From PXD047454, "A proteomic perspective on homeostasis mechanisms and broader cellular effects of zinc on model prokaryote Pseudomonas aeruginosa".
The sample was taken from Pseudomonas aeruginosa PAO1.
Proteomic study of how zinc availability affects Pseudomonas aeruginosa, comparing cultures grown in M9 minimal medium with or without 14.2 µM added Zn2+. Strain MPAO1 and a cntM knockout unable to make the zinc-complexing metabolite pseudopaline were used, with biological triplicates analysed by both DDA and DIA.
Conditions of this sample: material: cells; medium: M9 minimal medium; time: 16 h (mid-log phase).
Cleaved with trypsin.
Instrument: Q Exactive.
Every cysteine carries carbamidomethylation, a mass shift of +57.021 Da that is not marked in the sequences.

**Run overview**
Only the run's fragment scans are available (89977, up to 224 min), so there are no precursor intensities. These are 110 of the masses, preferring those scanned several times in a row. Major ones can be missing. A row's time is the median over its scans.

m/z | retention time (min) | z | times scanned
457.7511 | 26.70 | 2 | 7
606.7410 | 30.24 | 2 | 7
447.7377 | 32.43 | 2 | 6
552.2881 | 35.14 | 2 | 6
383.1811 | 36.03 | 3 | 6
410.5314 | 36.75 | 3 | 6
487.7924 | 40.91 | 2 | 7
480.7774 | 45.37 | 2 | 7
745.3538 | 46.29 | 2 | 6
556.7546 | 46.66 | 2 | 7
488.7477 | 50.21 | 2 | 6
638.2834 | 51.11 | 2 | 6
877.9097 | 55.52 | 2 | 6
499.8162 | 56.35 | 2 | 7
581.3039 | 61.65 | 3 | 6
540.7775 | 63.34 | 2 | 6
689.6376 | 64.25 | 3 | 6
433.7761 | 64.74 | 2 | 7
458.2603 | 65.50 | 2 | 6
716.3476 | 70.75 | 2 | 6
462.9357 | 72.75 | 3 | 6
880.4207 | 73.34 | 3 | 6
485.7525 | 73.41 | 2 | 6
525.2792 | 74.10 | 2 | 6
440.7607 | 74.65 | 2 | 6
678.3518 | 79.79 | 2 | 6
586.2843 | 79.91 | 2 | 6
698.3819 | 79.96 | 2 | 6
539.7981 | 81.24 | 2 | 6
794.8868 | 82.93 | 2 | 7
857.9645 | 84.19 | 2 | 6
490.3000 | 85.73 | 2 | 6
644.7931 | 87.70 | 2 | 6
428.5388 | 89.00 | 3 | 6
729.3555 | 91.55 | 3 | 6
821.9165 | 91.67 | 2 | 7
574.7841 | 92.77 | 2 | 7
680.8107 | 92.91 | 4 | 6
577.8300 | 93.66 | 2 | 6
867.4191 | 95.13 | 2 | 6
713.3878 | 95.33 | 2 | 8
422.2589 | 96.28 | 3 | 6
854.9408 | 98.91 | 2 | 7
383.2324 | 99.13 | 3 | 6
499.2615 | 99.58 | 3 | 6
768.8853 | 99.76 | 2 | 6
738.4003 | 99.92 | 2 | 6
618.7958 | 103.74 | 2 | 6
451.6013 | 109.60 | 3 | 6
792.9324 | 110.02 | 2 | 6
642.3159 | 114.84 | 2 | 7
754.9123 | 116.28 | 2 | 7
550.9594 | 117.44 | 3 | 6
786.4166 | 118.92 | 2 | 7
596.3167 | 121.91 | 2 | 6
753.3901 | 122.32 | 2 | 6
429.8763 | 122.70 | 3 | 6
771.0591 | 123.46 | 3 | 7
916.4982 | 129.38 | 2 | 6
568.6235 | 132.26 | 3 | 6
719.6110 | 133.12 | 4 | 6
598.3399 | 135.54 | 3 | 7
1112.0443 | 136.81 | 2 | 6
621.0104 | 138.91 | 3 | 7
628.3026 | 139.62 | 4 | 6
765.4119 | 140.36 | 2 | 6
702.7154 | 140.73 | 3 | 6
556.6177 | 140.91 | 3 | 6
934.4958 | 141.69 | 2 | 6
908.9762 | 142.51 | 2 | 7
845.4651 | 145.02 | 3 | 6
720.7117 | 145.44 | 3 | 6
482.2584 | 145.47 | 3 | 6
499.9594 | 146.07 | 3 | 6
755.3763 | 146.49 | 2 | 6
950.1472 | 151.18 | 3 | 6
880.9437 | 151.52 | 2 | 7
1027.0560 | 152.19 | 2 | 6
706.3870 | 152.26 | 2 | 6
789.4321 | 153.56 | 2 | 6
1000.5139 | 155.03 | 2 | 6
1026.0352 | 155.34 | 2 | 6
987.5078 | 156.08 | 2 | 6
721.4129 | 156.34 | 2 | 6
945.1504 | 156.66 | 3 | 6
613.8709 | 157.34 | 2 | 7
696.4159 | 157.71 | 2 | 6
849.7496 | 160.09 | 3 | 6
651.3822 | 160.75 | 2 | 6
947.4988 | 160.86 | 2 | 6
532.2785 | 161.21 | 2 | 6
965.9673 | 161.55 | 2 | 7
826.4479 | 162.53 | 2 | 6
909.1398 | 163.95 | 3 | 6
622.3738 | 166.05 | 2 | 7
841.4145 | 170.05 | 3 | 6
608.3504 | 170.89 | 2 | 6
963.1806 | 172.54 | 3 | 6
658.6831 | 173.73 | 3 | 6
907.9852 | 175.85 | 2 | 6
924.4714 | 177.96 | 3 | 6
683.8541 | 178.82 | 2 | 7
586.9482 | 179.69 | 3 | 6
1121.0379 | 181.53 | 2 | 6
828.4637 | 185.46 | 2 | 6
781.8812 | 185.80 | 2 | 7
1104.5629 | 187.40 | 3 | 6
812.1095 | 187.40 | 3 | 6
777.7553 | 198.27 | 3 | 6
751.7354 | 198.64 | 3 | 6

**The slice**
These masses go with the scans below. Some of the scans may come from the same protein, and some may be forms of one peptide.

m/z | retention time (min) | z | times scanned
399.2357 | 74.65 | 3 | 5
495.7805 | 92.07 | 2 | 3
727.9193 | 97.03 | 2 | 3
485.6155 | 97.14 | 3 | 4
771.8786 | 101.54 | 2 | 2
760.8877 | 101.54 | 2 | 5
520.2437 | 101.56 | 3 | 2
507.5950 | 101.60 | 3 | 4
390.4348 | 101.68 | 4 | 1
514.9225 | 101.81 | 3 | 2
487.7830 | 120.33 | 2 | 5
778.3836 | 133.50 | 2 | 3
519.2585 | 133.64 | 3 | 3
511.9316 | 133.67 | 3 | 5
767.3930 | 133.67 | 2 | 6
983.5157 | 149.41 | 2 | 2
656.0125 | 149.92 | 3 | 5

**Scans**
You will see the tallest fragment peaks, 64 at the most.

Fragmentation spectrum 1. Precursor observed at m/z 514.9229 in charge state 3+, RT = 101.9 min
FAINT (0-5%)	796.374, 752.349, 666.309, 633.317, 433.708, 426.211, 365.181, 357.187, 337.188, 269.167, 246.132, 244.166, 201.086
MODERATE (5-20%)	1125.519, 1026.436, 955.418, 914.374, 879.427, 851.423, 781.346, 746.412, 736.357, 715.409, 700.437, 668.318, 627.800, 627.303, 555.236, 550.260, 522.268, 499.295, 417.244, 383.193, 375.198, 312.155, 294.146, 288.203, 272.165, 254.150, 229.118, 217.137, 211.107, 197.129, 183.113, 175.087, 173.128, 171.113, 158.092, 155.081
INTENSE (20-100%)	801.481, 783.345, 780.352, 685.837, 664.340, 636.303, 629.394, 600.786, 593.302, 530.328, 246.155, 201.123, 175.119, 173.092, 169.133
Ranking:
* ATVATAENVAAFEAR with a sodium ion in place of a proton (+21.982 Da); the site is not settled: strong
Source protein: Large ribosomal subunit protein bL9 (rplI, Q9HUN2)
Identified fragments:
636.303	y12(2+)
685.837	y13(2+)
246.155	y2
175.119	y1
600.786	y11(2+)
201.123	internal TV
780.352	b8
593.302	y5
664.340	y6
173.092	b2
183.113	internal TV-H2O
522.268	y4
173.128	internal TV-CO
375.198	y3
254.150	b3-H2O
155.081	b2-H2O
851.423	a9
627.800	y12-H2O(2+) isotope
550.260	y10(2+)
627.303	y12-H2O(2+)
158.092	y1-NH3
879.427	b9
736.357	y14(2+)
171.113	internal VA
272.165	b3
752.349	a8
666.309	b7
357.187	y3-H2O
201.086	internal EA
244.166	a3

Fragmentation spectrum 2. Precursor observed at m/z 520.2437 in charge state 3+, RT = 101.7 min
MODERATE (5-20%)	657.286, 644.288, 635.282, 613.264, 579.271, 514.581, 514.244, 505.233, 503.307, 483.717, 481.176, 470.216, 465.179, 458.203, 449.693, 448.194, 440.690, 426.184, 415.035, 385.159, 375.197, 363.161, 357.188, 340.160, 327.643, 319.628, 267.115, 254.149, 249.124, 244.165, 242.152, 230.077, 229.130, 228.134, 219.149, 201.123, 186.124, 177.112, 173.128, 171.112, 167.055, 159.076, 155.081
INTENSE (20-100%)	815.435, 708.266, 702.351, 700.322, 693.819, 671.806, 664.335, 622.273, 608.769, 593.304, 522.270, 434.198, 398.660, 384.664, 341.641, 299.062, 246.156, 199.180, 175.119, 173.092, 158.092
Against scan 1, this peptide measures about 15.96 Da heavier. Recurring here: that scan's b2, y1, y2, y3, y4, y5 and y6. Shifted by that mass, divided by the ion's charge: scan 1's y11(2+) to 608.769, y12(2+) to 644.288, y13(2+) to 693.819.
Ranking:
* ATVATAENVAAFEAR + a calcium ion in place of two protons (+37.947 Da) (site open): strong
Source protein: Large ribosomal subunit protein bL9 (rplI, Q9HUN2)
Identified fragments:
246.156	y2
593.304	y5
664.335	y6
175.119	y1
693.819	y13(2+)
608.769	y11(2+)
522.270	y4
173.092	b2
158.092	y1-NH3
644.288	y12(2+)
244.165	a3
635.282	y12-H2O(2+)
254.149	b3-H2O
375.197	y3
505.233	y4-NH3
514.581	precursor-H2O(3+) isotope
229.130	y2-NH3
514.244	precursor-H2O(3+)
357.188	y3-H2O
155.081	b2-H2O
242.152	internal VAA

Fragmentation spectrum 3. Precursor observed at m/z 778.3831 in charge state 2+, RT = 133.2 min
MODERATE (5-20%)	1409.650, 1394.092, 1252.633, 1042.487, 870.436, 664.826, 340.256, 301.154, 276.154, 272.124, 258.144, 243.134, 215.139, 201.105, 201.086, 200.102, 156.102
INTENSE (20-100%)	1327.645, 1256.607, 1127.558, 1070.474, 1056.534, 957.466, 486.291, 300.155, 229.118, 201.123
Ranking: unassigned

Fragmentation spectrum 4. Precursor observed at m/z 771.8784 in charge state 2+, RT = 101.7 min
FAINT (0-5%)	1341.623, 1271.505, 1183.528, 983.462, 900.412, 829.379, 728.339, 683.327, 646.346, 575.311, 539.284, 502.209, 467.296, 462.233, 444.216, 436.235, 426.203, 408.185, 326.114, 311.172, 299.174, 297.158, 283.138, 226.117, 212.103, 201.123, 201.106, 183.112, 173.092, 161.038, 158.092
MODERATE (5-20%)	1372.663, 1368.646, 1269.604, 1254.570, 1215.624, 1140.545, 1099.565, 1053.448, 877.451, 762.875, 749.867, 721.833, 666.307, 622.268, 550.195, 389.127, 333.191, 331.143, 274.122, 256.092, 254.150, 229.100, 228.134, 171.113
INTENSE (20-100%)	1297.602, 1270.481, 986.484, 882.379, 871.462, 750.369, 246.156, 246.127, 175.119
Ranking: unassigned

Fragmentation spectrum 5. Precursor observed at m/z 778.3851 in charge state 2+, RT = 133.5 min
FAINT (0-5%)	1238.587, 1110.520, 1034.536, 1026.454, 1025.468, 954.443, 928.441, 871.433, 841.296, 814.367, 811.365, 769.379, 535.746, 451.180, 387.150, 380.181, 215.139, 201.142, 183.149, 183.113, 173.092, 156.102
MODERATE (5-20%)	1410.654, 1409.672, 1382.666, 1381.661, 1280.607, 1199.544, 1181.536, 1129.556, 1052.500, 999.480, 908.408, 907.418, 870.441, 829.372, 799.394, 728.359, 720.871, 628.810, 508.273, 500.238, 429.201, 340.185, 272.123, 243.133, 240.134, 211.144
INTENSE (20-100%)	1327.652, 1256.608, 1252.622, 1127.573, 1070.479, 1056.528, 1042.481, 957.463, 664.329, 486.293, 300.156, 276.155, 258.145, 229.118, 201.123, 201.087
Ranking: no confident match

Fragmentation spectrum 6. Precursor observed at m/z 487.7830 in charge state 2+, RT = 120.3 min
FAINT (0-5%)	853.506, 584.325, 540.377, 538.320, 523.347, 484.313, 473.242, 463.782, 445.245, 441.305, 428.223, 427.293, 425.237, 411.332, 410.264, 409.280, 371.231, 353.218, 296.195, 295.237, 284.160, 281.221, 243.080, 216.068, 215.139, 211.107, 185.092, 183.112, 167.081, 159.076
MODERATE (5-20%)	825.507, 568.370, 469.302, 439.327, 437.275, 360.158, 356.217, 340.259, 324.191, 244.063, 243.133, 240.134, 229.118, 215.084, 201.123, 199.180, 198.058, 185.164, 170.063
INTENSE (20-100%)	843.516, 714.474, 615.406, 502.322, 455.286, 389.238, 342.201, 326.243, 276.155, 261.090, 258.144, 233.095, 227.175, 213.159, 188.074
Ranking:
* MEVILLEK: very strong
Source protein: Large ribosomal subunit protein bL9 (rplI, Q9HUN2)
Identified fragments:
233.095	a2
261.090	b2
714.474	y6
389.238	y3
502.322	y4
326.243	internal VIL
276.155	y2
615.406	y5
213.159	internal VI
258.144	y2-H2O
227.175	internal IL
843.516	y7
342.201	internal EVI
455.286	internal EVIL
199.180	internal IL-CO
360.158	b3
185.164	internal VI-CO
229.118	internal EV
356.217	internal LLE
243.133	internal LE
340.259	internal ILL
439.327	internal VILL
201.123	internal EV-CO
324.191	internal EVI-H2O
469.302	internal ILLE
825.507	y7-H2O
215.139	internal LE-CO
473.242	b4
243.080	b2-H2O
211.107	internal EV-H2O
445.245	a4
371.231	y3-H2O
484.313	y4-H2O

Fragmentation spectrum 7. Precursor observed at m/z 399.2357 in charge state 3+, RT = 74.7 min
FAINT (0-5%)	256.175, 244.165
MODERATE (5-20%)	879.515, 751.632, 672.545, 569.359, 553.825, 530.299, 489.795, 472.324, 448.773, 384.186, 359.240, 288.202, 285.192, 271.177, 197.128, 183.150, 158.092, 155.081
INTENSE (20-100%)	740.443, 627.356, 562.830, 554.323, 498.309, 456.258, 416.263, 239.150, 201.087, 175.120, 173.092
Ranking:
* AEVRLPNGALR: very strong
Source protein: Large ribosomal subunit protein bL9 (rplI, Q9HUN2)
Identified fragments:
498.309	y9(2+)
173.092	a2
175.120	y1
627.356	y6
562.830	y10(2+)
554.323	y10-NH3(2+)
740.443	y7
456.258	b4
416.263	y4
201.087	b2
489.795	y9-NH3(2+)
359.240	y3
158.092	y1-NH3
553.825	y10-H2O(2+)
271.177	y2-NH3
448.773	y8(2+)
530.299	y5
879.515	y8-NH3
288.202	y2
256.175	internal VR

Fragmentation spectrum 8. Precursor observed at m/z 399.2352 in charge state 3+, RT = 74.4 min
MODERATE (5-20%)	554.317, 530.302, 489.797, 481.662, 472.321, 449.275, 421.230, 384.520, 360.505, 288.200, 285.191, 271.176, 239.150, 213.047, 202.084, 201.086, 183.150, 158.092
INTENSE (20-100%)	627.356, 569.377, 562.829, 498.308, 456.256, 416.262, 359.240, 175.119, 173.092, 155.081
The same precursor as scan 7 and at about the same time. The peaks in common include that scan's y1, y2, y3, y4, y5, y6, y9(2+) and y10(2+).
Ranking:
* AEVRLPNGALR: very strong
Source protein: Large ribosomal subunit protein bL9 (rplI, Q9HUN2)
Identified fragments:
498.308	y9(2+)
173.092	a2
175.119	y1
562.829	y10(2+)
416.262	y4
359.240	y3
456.256	b4
627.356	y6
201.086	b2
489.797	y9-NH3(2+)
530.302	y5
271.176	y2-NH3
288.200	y2
554.317	y10-NH3(2+)
158.092	y1-NH3

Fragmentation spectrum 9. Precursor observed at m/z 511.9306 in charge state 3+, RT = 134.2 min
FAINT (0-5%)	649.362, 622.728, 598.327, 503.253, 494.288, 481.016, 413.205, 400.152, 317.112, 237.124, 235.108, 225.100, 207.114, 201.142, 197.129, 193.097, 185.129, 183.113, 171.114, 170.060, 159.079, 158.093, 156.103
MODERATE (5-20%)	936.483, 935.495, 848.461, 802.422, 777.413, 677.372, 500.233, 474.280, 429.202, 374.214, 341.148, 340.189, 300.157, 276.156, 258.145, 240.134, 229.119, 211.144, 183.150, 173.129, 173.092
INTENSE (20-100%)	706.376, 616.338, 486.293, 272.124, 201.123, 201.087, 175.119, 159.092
Ranking:
* DIAEAVSAAGYPLEK: very strong
Source protein: Large ribosomal subunit protein bL9 (rplI, Q9HUN2)
Identified fragments:
201.123	a2
486.293	y4
201.087	internal AE
272.124	internal AEA
706.376	y6
229.119	b2
340.189	internal PLE
276.156	y2
777.413	y7
258.145	y2-H2O
211.144	internal PL
183.150	internal PL-CO
935.495	y9
500.233	b5
300.157	b3
848.461	y8
173.092	internal AE-CO
429.202	b4
159.079	internal SA
649.362	y5
503.253	internal YPLE
171.114	internal AV
185.129	internal IA

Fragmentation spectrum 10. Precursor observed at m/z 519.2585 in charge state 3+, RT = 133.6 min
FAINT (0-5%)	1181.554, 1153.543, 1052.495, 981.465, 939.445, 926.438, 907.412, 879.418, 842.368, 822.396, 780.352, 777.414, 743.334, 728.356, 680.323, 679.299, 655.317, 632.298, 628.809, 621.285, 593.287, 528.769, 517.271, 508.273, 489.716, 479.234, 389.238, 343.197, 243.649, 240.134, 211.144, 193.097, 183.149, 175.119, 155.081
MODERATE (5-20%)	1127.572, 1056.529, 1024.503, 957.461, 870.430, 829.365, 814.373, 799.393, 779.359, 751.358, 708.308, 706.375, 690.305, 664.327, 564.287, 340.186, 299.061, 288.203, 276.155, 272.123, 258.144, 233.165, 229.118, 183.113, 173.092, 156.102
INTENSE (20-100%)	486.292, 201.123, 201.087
Ranking: none found

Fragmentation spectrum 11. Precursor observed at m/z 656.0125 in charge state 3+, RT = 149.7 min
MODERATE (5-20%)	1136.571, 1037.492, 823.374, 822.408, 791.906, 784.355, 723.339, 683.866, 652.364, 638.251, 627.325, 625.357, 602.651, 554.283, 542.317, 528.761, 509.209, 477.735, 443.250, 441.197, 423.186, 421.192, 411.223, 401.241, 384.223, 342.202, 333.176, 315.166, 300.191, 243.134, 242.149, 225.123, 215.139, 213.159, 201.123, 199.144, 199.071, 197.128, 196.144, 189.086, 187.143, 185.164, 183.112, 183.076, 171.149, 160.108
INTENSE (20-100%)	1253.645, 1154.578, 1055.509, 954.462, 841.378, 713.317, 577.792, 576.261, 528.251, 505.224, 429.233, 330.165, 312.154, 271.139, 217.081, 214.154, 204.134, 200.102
Ranking:
* AAQLSELVVTLGAHAGDEGK: very strong
Source protein: Large ribosomal subunit protein bL9 (rplI, Q9HUN2)
Identified fragments:
271.139	b3
841.378	y9
1055.509	y11
330.165	internal LSE
1154.578	y12
217.081	internal SE
954.462	y10
713.317	y7
576.261	y6
429.233	internal SELV
312.154	internal LSE-H2O
1253.645	y13
577.792	y12(2+)
200.102	internal AQ
204.134	y2
214.154	internal QL-CO
505.224	y5
197.128	internal TL-H2O
333.176	y3
784.355	y8
243.134	internal EL
213.159	internal LV
627.325	y13(2+)
443.250	internal LSEL
315.166	y3-H2O
185.164	internal LV-CO
384.223	b4
201.123	internal LS
215.139	internal TL
199.071	internal SE-H2O
189.086	internal SE-CO
791.906	y16(2+)
242.149	internal QL
477.735	y10(2+)
171.149	internal VV-CO
683.866	y14(2+)
421.192	y9(2+)
342.202	internal ELV
823.374	y9-H2O
1136.571	y12-H2O
300.191	internal VVT
1037.492	y11-H2O
183.112	internal LS-H2O
199.144	internal VV
225.123	internal EL-H2O
187.143	internal TL-CO

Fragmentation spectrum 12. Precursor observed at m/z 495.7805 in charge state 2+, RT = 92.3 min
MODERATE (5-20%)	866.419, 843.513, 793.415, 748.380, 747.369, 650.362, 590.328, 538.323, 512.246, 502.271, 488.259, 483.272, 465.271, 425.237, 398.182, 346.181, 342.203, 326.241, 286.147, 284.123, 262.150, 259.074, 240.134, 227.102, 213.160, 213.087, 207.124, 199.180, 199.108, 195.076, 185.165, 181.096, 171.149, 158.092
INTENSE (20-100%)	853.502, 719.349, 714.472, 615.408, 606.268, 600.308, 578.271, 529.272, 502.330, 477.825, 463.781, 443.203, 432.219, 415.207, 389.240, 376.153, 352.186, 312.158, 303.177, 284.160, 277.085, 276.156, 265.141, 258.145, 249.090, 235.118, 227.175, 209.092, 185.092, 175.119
Against scan 6, this peptide measures about 16.00 Da heavier. Shared peaks include scan 6's y2, y3, y4, y5, y6 and y7. Shifted by that mass: scan 6's b2 to 277.085, b3 to 376.153.
Ranking:
* M(+15.99)EVILLEK: very strong
Source protein: Large ribosomal subunit protein bL9 (rplI, Q9HUN2)
Identified fragments:
615.408	y5
389.240	y3
502.330	y4
463.781	precursor-CH4SO(2+)
258.145	y2-H2O
276.156	y2
277.085	b2
714.472	y6
249.090	a2
376.153	b3
312.158	b3-CH4SO
213.087	b2-CH4SO
326.241	internal VIL
259.074	b2-H2O
425.237	b4-CH4SO
538.323	b5-CH4SO
843.513	y7
342.203	internal EVI

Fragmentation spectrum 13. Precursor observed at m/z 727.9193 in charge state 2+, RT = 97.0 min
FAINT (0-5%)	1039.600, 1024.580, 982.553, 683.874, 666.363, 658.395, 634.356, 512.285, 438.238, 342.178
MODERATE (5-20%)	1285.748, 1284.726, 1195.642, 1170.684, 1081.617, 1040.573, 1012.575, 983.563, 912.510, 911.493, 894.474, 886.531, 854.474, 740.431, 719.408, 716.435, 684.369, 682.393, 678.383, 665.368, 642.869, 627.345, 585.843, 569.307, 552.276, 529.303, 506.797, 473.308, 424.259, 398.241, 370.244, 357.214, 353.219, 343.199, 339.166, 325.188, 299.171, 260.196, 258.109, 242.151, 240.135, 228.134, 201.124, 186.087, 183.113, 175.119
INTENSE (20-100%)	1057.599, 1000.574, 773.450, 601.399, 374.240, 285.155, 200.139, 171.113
Ranking:
* VANLGNLGDKVNIK: very strong
Source protein: Large ribosomal subunit protein bL9 (rplI, Q9HUN2)
Identified fragments:
285.155	b3
1057.599	y10
773.450	y7
171.113	b2
200.139	internal NL-CO
374.240	y3
1000.574	y9
601.399	y5
886.531	y8
228.134	internal NL
370.244	a4
642.869	y12(2+)
1040.573	y10-NH3
473.308	y4
1170.684	y11
678.383	y13(2+)
260.196	y2
529.303	y10(2+)
585.843	y11(2+)
186.087	internal AN
398.241	b4
719.408	precursor-NH3(2+)
1195.642	b12
1284.726	y12
552.276	b6-NH3
299.171	internal ANL
665.368	b7-NH3
983.563	y9-NH3
682.393	b7
357.214	y3-NH3
716.435	y6
343.199	internal DKV
569.307	b6
1039.600	y10-H2O
438.238	b5-NH3
634.356	y12-NH3(2+)
982.553	y9-H2O
342.178	internal GNLG

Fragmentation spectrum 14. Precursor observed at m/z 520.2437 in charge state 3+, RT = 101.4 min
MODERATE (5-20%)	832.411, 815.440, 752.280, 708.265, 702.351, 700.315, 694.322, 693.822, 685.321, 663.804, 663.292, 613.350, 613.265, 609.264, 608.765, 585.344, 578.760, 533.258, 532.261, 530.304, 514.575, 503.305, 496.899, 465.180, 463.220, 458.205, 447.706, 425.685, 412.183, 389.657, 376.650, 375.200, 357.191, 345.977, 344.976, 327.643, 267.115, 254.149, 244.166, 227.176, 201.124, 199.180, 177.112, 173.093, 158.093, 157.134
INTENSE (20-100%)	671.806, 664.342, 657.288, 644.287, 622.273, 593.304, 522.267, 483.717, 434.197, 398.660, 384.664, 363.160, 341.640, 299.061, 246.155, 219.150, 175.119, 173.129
The same precursor as scan 2 and at about the same time. Recurring here: that scan's y2, y3, y4, y5, y6, y11(2+), y12(2+) and y13(2+).
Ranking:
* ATVATAENVAAFEAR, carrying a calcium ion in place of two protons (+37.947 Da) at an undetermined site: strong
Source protein: Large ribosomal subunit protein bL9 (rplI, Q9HUN2)
Identified fragments:
246.155	y2
593.304	y5
664.342	y6
175.119	y1
644.287	y12(2+)
522.267	y4
173.093	b2
158.093	y1-NH3
694.322	y13(2+) isotope
375.200	y3
609.264	y11(2+) isotope
608.765	y11(2+)
357.191	y3-H2O
254.149	b3-H2O
244.166	a3
693.822	y13(2+)
514.575	precursor-NH3(3+)

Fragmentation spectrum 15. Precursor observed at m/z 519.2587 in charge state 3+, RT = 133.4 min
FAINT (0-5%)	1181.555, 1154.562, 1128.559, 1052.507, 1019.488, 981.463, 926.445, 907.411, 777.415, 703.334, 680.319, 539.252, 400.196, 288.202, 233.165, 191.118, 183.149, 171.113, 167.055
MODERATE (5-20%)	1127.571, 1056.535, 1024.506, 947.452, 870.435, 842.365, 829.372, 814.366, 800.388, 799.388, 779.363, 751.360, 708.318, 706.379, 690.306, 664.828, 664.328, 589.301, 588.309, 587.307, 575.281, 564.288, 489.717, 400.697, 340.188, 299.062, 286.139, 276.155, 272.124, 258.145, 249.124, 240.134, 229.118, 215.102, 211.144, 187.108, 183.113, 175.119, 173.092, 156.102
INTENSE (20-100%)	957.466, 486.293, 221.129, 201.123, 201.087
Ranking: not identified

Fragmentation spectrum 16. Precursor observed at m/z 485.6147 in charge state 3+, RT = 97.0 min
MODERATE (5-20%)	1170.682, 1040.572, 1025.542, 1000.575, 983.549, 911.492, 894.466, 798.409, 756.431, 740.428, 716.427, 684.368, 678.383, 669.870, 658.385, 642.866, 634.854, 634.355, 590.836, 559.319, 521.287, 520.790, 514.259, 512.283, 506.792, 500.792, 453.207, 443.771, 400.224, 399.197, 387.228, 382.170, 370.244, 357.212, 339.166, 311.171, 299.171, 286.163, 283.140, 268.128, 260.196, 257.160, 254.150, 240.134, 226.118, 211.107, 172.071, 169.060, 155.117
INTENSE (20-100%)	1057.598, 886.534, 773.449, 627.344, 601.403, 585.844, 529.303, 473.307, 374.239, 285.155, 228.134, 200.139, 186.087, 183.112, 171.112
Same neutral mass as scan 13, at another charge and at about the same time. Shared peaks include scan 13's y8, y9, y10, y10(2+), y11, y11(2+), y12(2+) and y13(2+).
Ranking:
* VANLGNLGDKVNIK: very strong
Source protein: Large ribosomal subunit protein bL9 (rplI, Q9HUN2)
Identified fragments:
200.139	internal NL-CO
773.449	y7
171.112	b2
285.155	b3
1057.598	y10
186.087	internal AN
529.303	y10(2+)
228.134	internal NL
374.239	y3
886.534	y8
601.403	y5
585.844	y11(2+)
473.307	y4
172.071	internal GN
1040.572	y10-NH3
678.383	y13(2+)
260.196	y2
1000.575	y9
642.866	y12(2+)
443.771	y8(2+)
716.427	y6
500.792	y9(2+)
268.128	b3-NH3
399.197	internal NLGN
983.549	y9-NH3
299.171	internal ANL
669.870	y13-NH3(2+)
357.212	y3-NH3
634.854	y12-NH3(2+) isotope
634.355	y12-NH3(2+)
756.431	y7-NH3
1170.682	y11
257.160	a3
387.228	y7(2+)
520.790	y10-NH3(2+)

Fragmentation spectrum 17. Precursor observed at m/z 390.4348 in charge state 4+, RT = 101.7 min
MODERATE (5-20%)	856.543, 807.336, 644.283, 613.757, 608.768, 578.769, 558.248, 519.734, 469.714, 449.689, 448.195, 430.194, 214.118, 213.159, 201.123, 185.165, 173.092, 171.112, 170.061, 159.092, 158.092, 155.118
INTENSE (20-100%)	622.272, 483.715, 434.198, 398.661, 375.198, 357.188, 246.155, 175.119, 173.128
Same neutral mass as scan 2, at another charge and at about the same time. Recurring here: scan 2's b2, y1, y2, y3, y11(2+) and y12(2+).
Ranking:
* ATVATAENVAAFEAR and a calcium ion in place of two protons (+37.947 Da), position not fixed by the fragments: strong
Source protein: Large ribosomal subunit protein bL9 (rplI, Q9HUN2)
Identified fragments:
246.155	y2
175.119	y1
375.198	y3
173.128	internal TV-CO
357.188	y3-H2O
173.092	b2
558.248	y10(2+)
158.092	y1-NH3
644.283	y12(2+)
608.768	y11(2+)
171.112	internal VA
201.123	internal TV
214.118	internal NV

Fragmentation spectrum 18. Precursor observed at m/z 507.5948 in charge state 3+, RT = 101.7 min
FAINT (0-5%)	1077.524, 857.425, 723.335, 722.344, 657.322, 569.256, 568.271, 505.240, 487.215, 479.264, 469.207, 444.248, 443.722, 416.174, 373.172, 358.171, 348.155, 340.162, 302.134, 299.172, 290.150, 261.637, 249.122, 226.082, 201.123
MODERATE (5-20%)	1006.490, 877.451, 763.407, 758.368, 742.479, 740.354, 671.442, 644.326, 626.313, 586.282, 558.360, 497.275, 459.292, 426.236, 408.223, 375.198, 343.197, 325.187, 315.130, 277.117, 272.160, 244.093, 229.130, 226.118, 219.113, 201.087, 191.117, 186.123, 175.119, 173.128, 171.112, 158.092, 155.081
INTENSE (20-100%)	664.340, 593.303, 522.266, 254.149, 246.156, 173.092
Compared with scan 1, this peptide measures about 21.98 Da lighter. Recurring here: scan 1's b2, b3, y1, y2, y3, y4, y5 and y6. Moved by the same mass: scan 1's b7 to 644.326, b8 to 758.368.
Ranking:
* ATVATAENVAAFEAR: very strong
Source protein: Large ribosomal subunit protein bL9 (rplI, Q9HUN2)
Identified fragments:
664.340	y6
593.303	y5
246.156	y2
522.266	y4
254.149	b3-H2O
173.092	b2
375.198	y3
175.119	y1
272.160	b3
155.081	b2-H2O
877.451	y8
763.407	y7
343.197	b4
497.275	b6-H2O
740.354	b8-H2O
229.130	y2-NH3
426.236	b5-H2O
191.117	internal AF-CO
758.368	b8
626.313	b7-H2O
201.087	internal AE
315.130	internal AEN
325.187	b4-H2O
158.092	y1-NH3
219.113	internal AF
1006.490	y9
171.112	internal VA
244.093	internal EN
644.326	b7
277.117	internal FE
173.128	internal TV-CO
226.082	internal EN-H2O
444.248	b5
348.155	internal AFE
416.174	internal TAEN
302.134	internal TAE
261.637	y4(2+)
505.240	y4-NH3
1077.524	y10
201.123	internal TV
358.171	y3-NH3
373.172	internal ATAE
290.150	internal AAF
249.122	internal FE-CO

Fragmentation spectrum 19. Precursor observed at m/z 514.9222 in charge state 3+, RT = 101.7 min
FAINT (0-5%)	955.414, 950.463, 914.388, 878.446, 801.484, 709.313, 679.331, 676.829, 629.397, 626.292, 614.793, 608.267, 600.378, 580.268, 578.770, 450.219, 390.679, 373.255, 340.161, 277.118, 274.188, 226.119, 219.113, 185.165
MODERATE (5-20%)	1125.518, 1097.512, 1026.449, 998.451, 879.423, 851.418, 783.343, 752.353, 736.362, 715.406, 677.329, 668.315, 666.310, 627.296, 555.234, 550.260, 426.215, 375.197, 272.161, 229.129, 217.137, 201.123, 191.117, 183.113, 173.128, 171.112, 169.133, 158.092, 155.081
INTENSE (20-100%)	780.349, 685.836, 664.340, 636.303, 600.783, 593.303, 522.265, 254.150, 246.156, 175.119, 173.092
Same precursor as scan 1 and at about the same time. Shared peaks include scan 1's y4, y5, y6, y10(2+), y11(2+), y12(2+), y13(2+) and y14(2+).
Ranking:
* ATVATAENVAAFEAR with a sodium ion in place of a proton (+21.982 Da); the site is not settled: strong
Source protein: Large ribosomal subunit protein bL9 (rplI, Q9HUN2)
Identified fragments:
636.303	y12(2+)
685.836	y13(2+)
246.156	y2
593.303	y5
600.783	y11(2+)
175.119	y1
780.349	b8
664.340	y6
173.092	b2
254.150	b3-H2O
522.265	y4
851.418	a9
550.260	y10(2+)
173.128	internal TV-CO
155.081	b2-H2O
375.197	y3
736.362	y14(2+)
201.123	internal TV
627.296	y12-H2O(2+)
879.423	b9
752.353	a8
158.092	y1-NH3
272.161	b3
191.117	internal AF-CO
677.329	y13-NH3(2+)
171.112	internal VA
666.310	b7
183.113	internal TV-H2O
229.129	y2-NH3
676.829	y13-H2O(2+)
950.463	b10
219.113	internal AF
277.118	internal FE

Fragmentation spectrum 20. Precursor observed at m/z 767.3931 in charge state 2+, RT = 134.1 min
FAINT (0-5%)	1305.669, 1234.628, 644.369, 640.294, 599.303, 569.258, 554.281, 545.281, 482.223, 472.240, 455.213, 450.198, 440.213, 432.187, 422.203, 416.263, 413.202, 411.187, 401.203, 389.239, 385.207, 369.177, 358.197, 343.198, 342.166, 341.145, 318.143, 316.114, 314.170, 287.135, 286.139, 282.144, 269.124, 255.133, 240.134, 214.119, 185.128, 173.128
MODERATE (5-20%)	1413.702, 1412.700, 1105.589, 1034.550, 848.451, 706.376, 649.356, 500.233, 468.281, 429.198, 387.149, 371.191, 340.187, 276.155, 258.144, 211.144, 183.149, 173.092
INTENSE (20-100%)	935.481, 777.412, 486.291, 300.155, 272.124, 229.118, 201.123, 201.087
The same neutral mass as scan 9, at another charge and at about the same time. Shared peaks include that scan's b5, y2, y4, y5, y6, y7, y8 and y9.
Ranking:
* DIAEAVSAAGYPLEK: very strong
Source protein: Large ribosomal subunit protein bL9 (rplI, Q9HUN2)
Identified fragments:
486.291	y4
201.123	a2
935.481	y9
229.118	b2
272.124	internal AEA
201.087	internal AE
300.155	b3
777.412	y7
706.376	y6
429.198	b4
1034.550	y10
500.233	b5
340.187	internal PLE
276.155	y2
848.451	y8
1105.589	y11
258.144	y2-H2O
649.356	y5
211.144	internal PL
183.149	internal PL-CO
371.191	internal AEAV
468.281	y4-H2O
173.092	internal AE-CO
472.240	a5
1234.628	y12
389.239	y3
599.303	b6
401.203	a4
1305.669	y13
482.223	b5-H2O
282.144	b3-H2O
318.143	internal GYP
185.128	internal IA
411.187	b4-H2O
287.135	internal SAAG
314.170	internal IAE
385.207	internal IAEA

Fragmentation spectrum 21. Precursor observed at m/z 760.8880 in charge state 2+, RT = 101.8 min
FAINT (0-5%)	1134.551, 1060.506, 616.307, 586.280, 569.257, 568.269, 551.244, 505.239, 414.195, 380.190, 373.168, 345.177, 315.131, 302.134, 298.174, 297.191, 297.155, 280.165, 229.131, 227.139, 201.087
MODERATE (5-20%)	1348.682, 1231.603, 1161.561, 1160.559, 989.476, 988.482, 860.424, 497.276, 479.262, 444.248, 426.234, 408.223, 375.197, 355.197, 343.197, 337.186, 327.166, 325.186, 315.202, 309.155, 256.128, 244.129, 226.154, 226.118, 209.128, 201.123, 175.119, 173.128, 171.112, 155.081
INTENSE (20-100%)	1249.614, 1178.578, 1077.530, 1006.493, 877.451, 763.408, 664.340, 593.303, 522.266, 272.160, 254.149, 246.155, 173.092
Same neutral mass as scan 18, at another charge and at about the same time. Recurring here: scan 18's y3, y4, y5, y6, y7, y8, y9 and y10.
Ranking:
* ATVATAENVAAFEAR: very strong
Source protein: Large ribosomal subunit protein bL9 (rplI, Q9HUN2)
Identified fragments:
1178.578	y11
254.149	b3-H2O
664.340	y6
1077.530	y10
1006.493	y9
1249.614	y12
877.451	y8
246.155	y2
272.160	b3
593.303	y5
173.092	b2
763.408	y7
522.266	y4
155.081	b2-H2O
343.197	b4
426.234	b5-H2O
175.119	y1
375.197	y3
226.118	internal ATA-H2O
325.186	b4-H2O
1231.603	y12-H2O
1348.682	y13
171.112	internal VA
989.476	y9-NH3
201.123	internal TV
1161.561	y11-NH3
173.128	internal TV-CO
315.202	a4
988.482	y9-H2O
244.129	internal ATA
444.248	b5
860.424	y8-NH3
1160.559	y11-H2O
201.087	internal AE
315.131	internal AEN
616.307	y12-H2O(2+)
505.239	y4-NH3
373.168	internal ATAE
302.134	internal TAE
1060.506	y10-NH3
414.195	internal AENV
229.131	y2-NH3

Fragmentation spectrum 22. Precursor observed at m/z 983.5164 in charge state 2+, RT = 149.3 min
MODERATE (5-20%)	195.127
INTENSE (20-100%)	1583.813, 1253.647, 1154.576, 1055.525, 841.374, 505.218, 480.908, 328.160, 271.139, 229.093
The same neutral mass as scan 11, at another charge and at about the same time. Recurring here: scan 11's b3, y5, y9, y11, y12 and y13.
Ranking:
* AAQLSELVVTLGAHAGDEGK: strong
Source protein: Large ribosomal subunit protein bL9 (rplI, Q9HUN2)
Identified fragments:
1154.576	y12
271.139	b3
1253.647	y13
1055.525	y11
841.374	y9
505.218	y5

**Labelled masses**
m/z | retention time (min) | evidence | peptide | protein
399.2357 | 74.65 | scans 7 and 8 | AEVRLPNGALR | rplI
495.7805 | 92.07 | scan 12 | M(+15.99)EVILLEK | rplI
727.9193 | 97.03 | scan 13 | VANLGNLGDKVNIK | rplI
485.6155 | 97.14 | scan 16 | VANLGNLGDKVNIK | rplI
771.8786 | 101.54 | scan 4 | not assigned | -
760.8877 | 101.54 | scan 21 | ATVATAENVAAFEAR | rplI
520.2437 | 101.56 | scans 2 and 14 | ATVATAENVAAFEAR plus a calcium ion in place of two protons (+37.947 Da), site not determined | rplI
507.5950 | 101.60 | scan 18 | ATVATAENVAAFEAR | rplI
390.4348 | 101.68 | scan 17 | ATVATAENVAAFEAR, carrying a calcium ion in place of two protons (+37.947 Da) at an undetermined site | rplI
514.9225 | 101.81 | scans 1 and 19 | ATVATAENVAAFEAR + a sodium ion in place of a proton (+21.982 Da) (site open) | rplI
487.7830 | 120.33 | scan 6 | MEVILLEK | rplI
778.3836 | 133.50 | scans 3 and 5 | not assigned | -
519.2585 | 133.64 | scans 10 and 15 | not assigned | -
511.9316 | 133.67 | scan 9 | DIAEAVSAAGYPLEK | rplI
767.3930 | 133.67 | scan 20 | DIAEAVSAAGYPLEK | rplI
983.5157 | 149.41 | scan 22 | AAQLSELVVTLGAHAGDEGK | rplI
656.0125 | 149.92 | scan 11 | AAQLSELVVTLGAHAGDEGK | rplI

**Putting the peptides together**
- Scans 1, 2, 6, 7, 8, 9, 11, 12, 13, 14, 16, 17, 18, 19, 20, 21 and 22: 6 peptides of Large ribosomal subunit protein bL9 (rplI, Q9HUN2). These scans cover residues 1-22, 36-50, 69-88 and 97-122 of its 148 residues.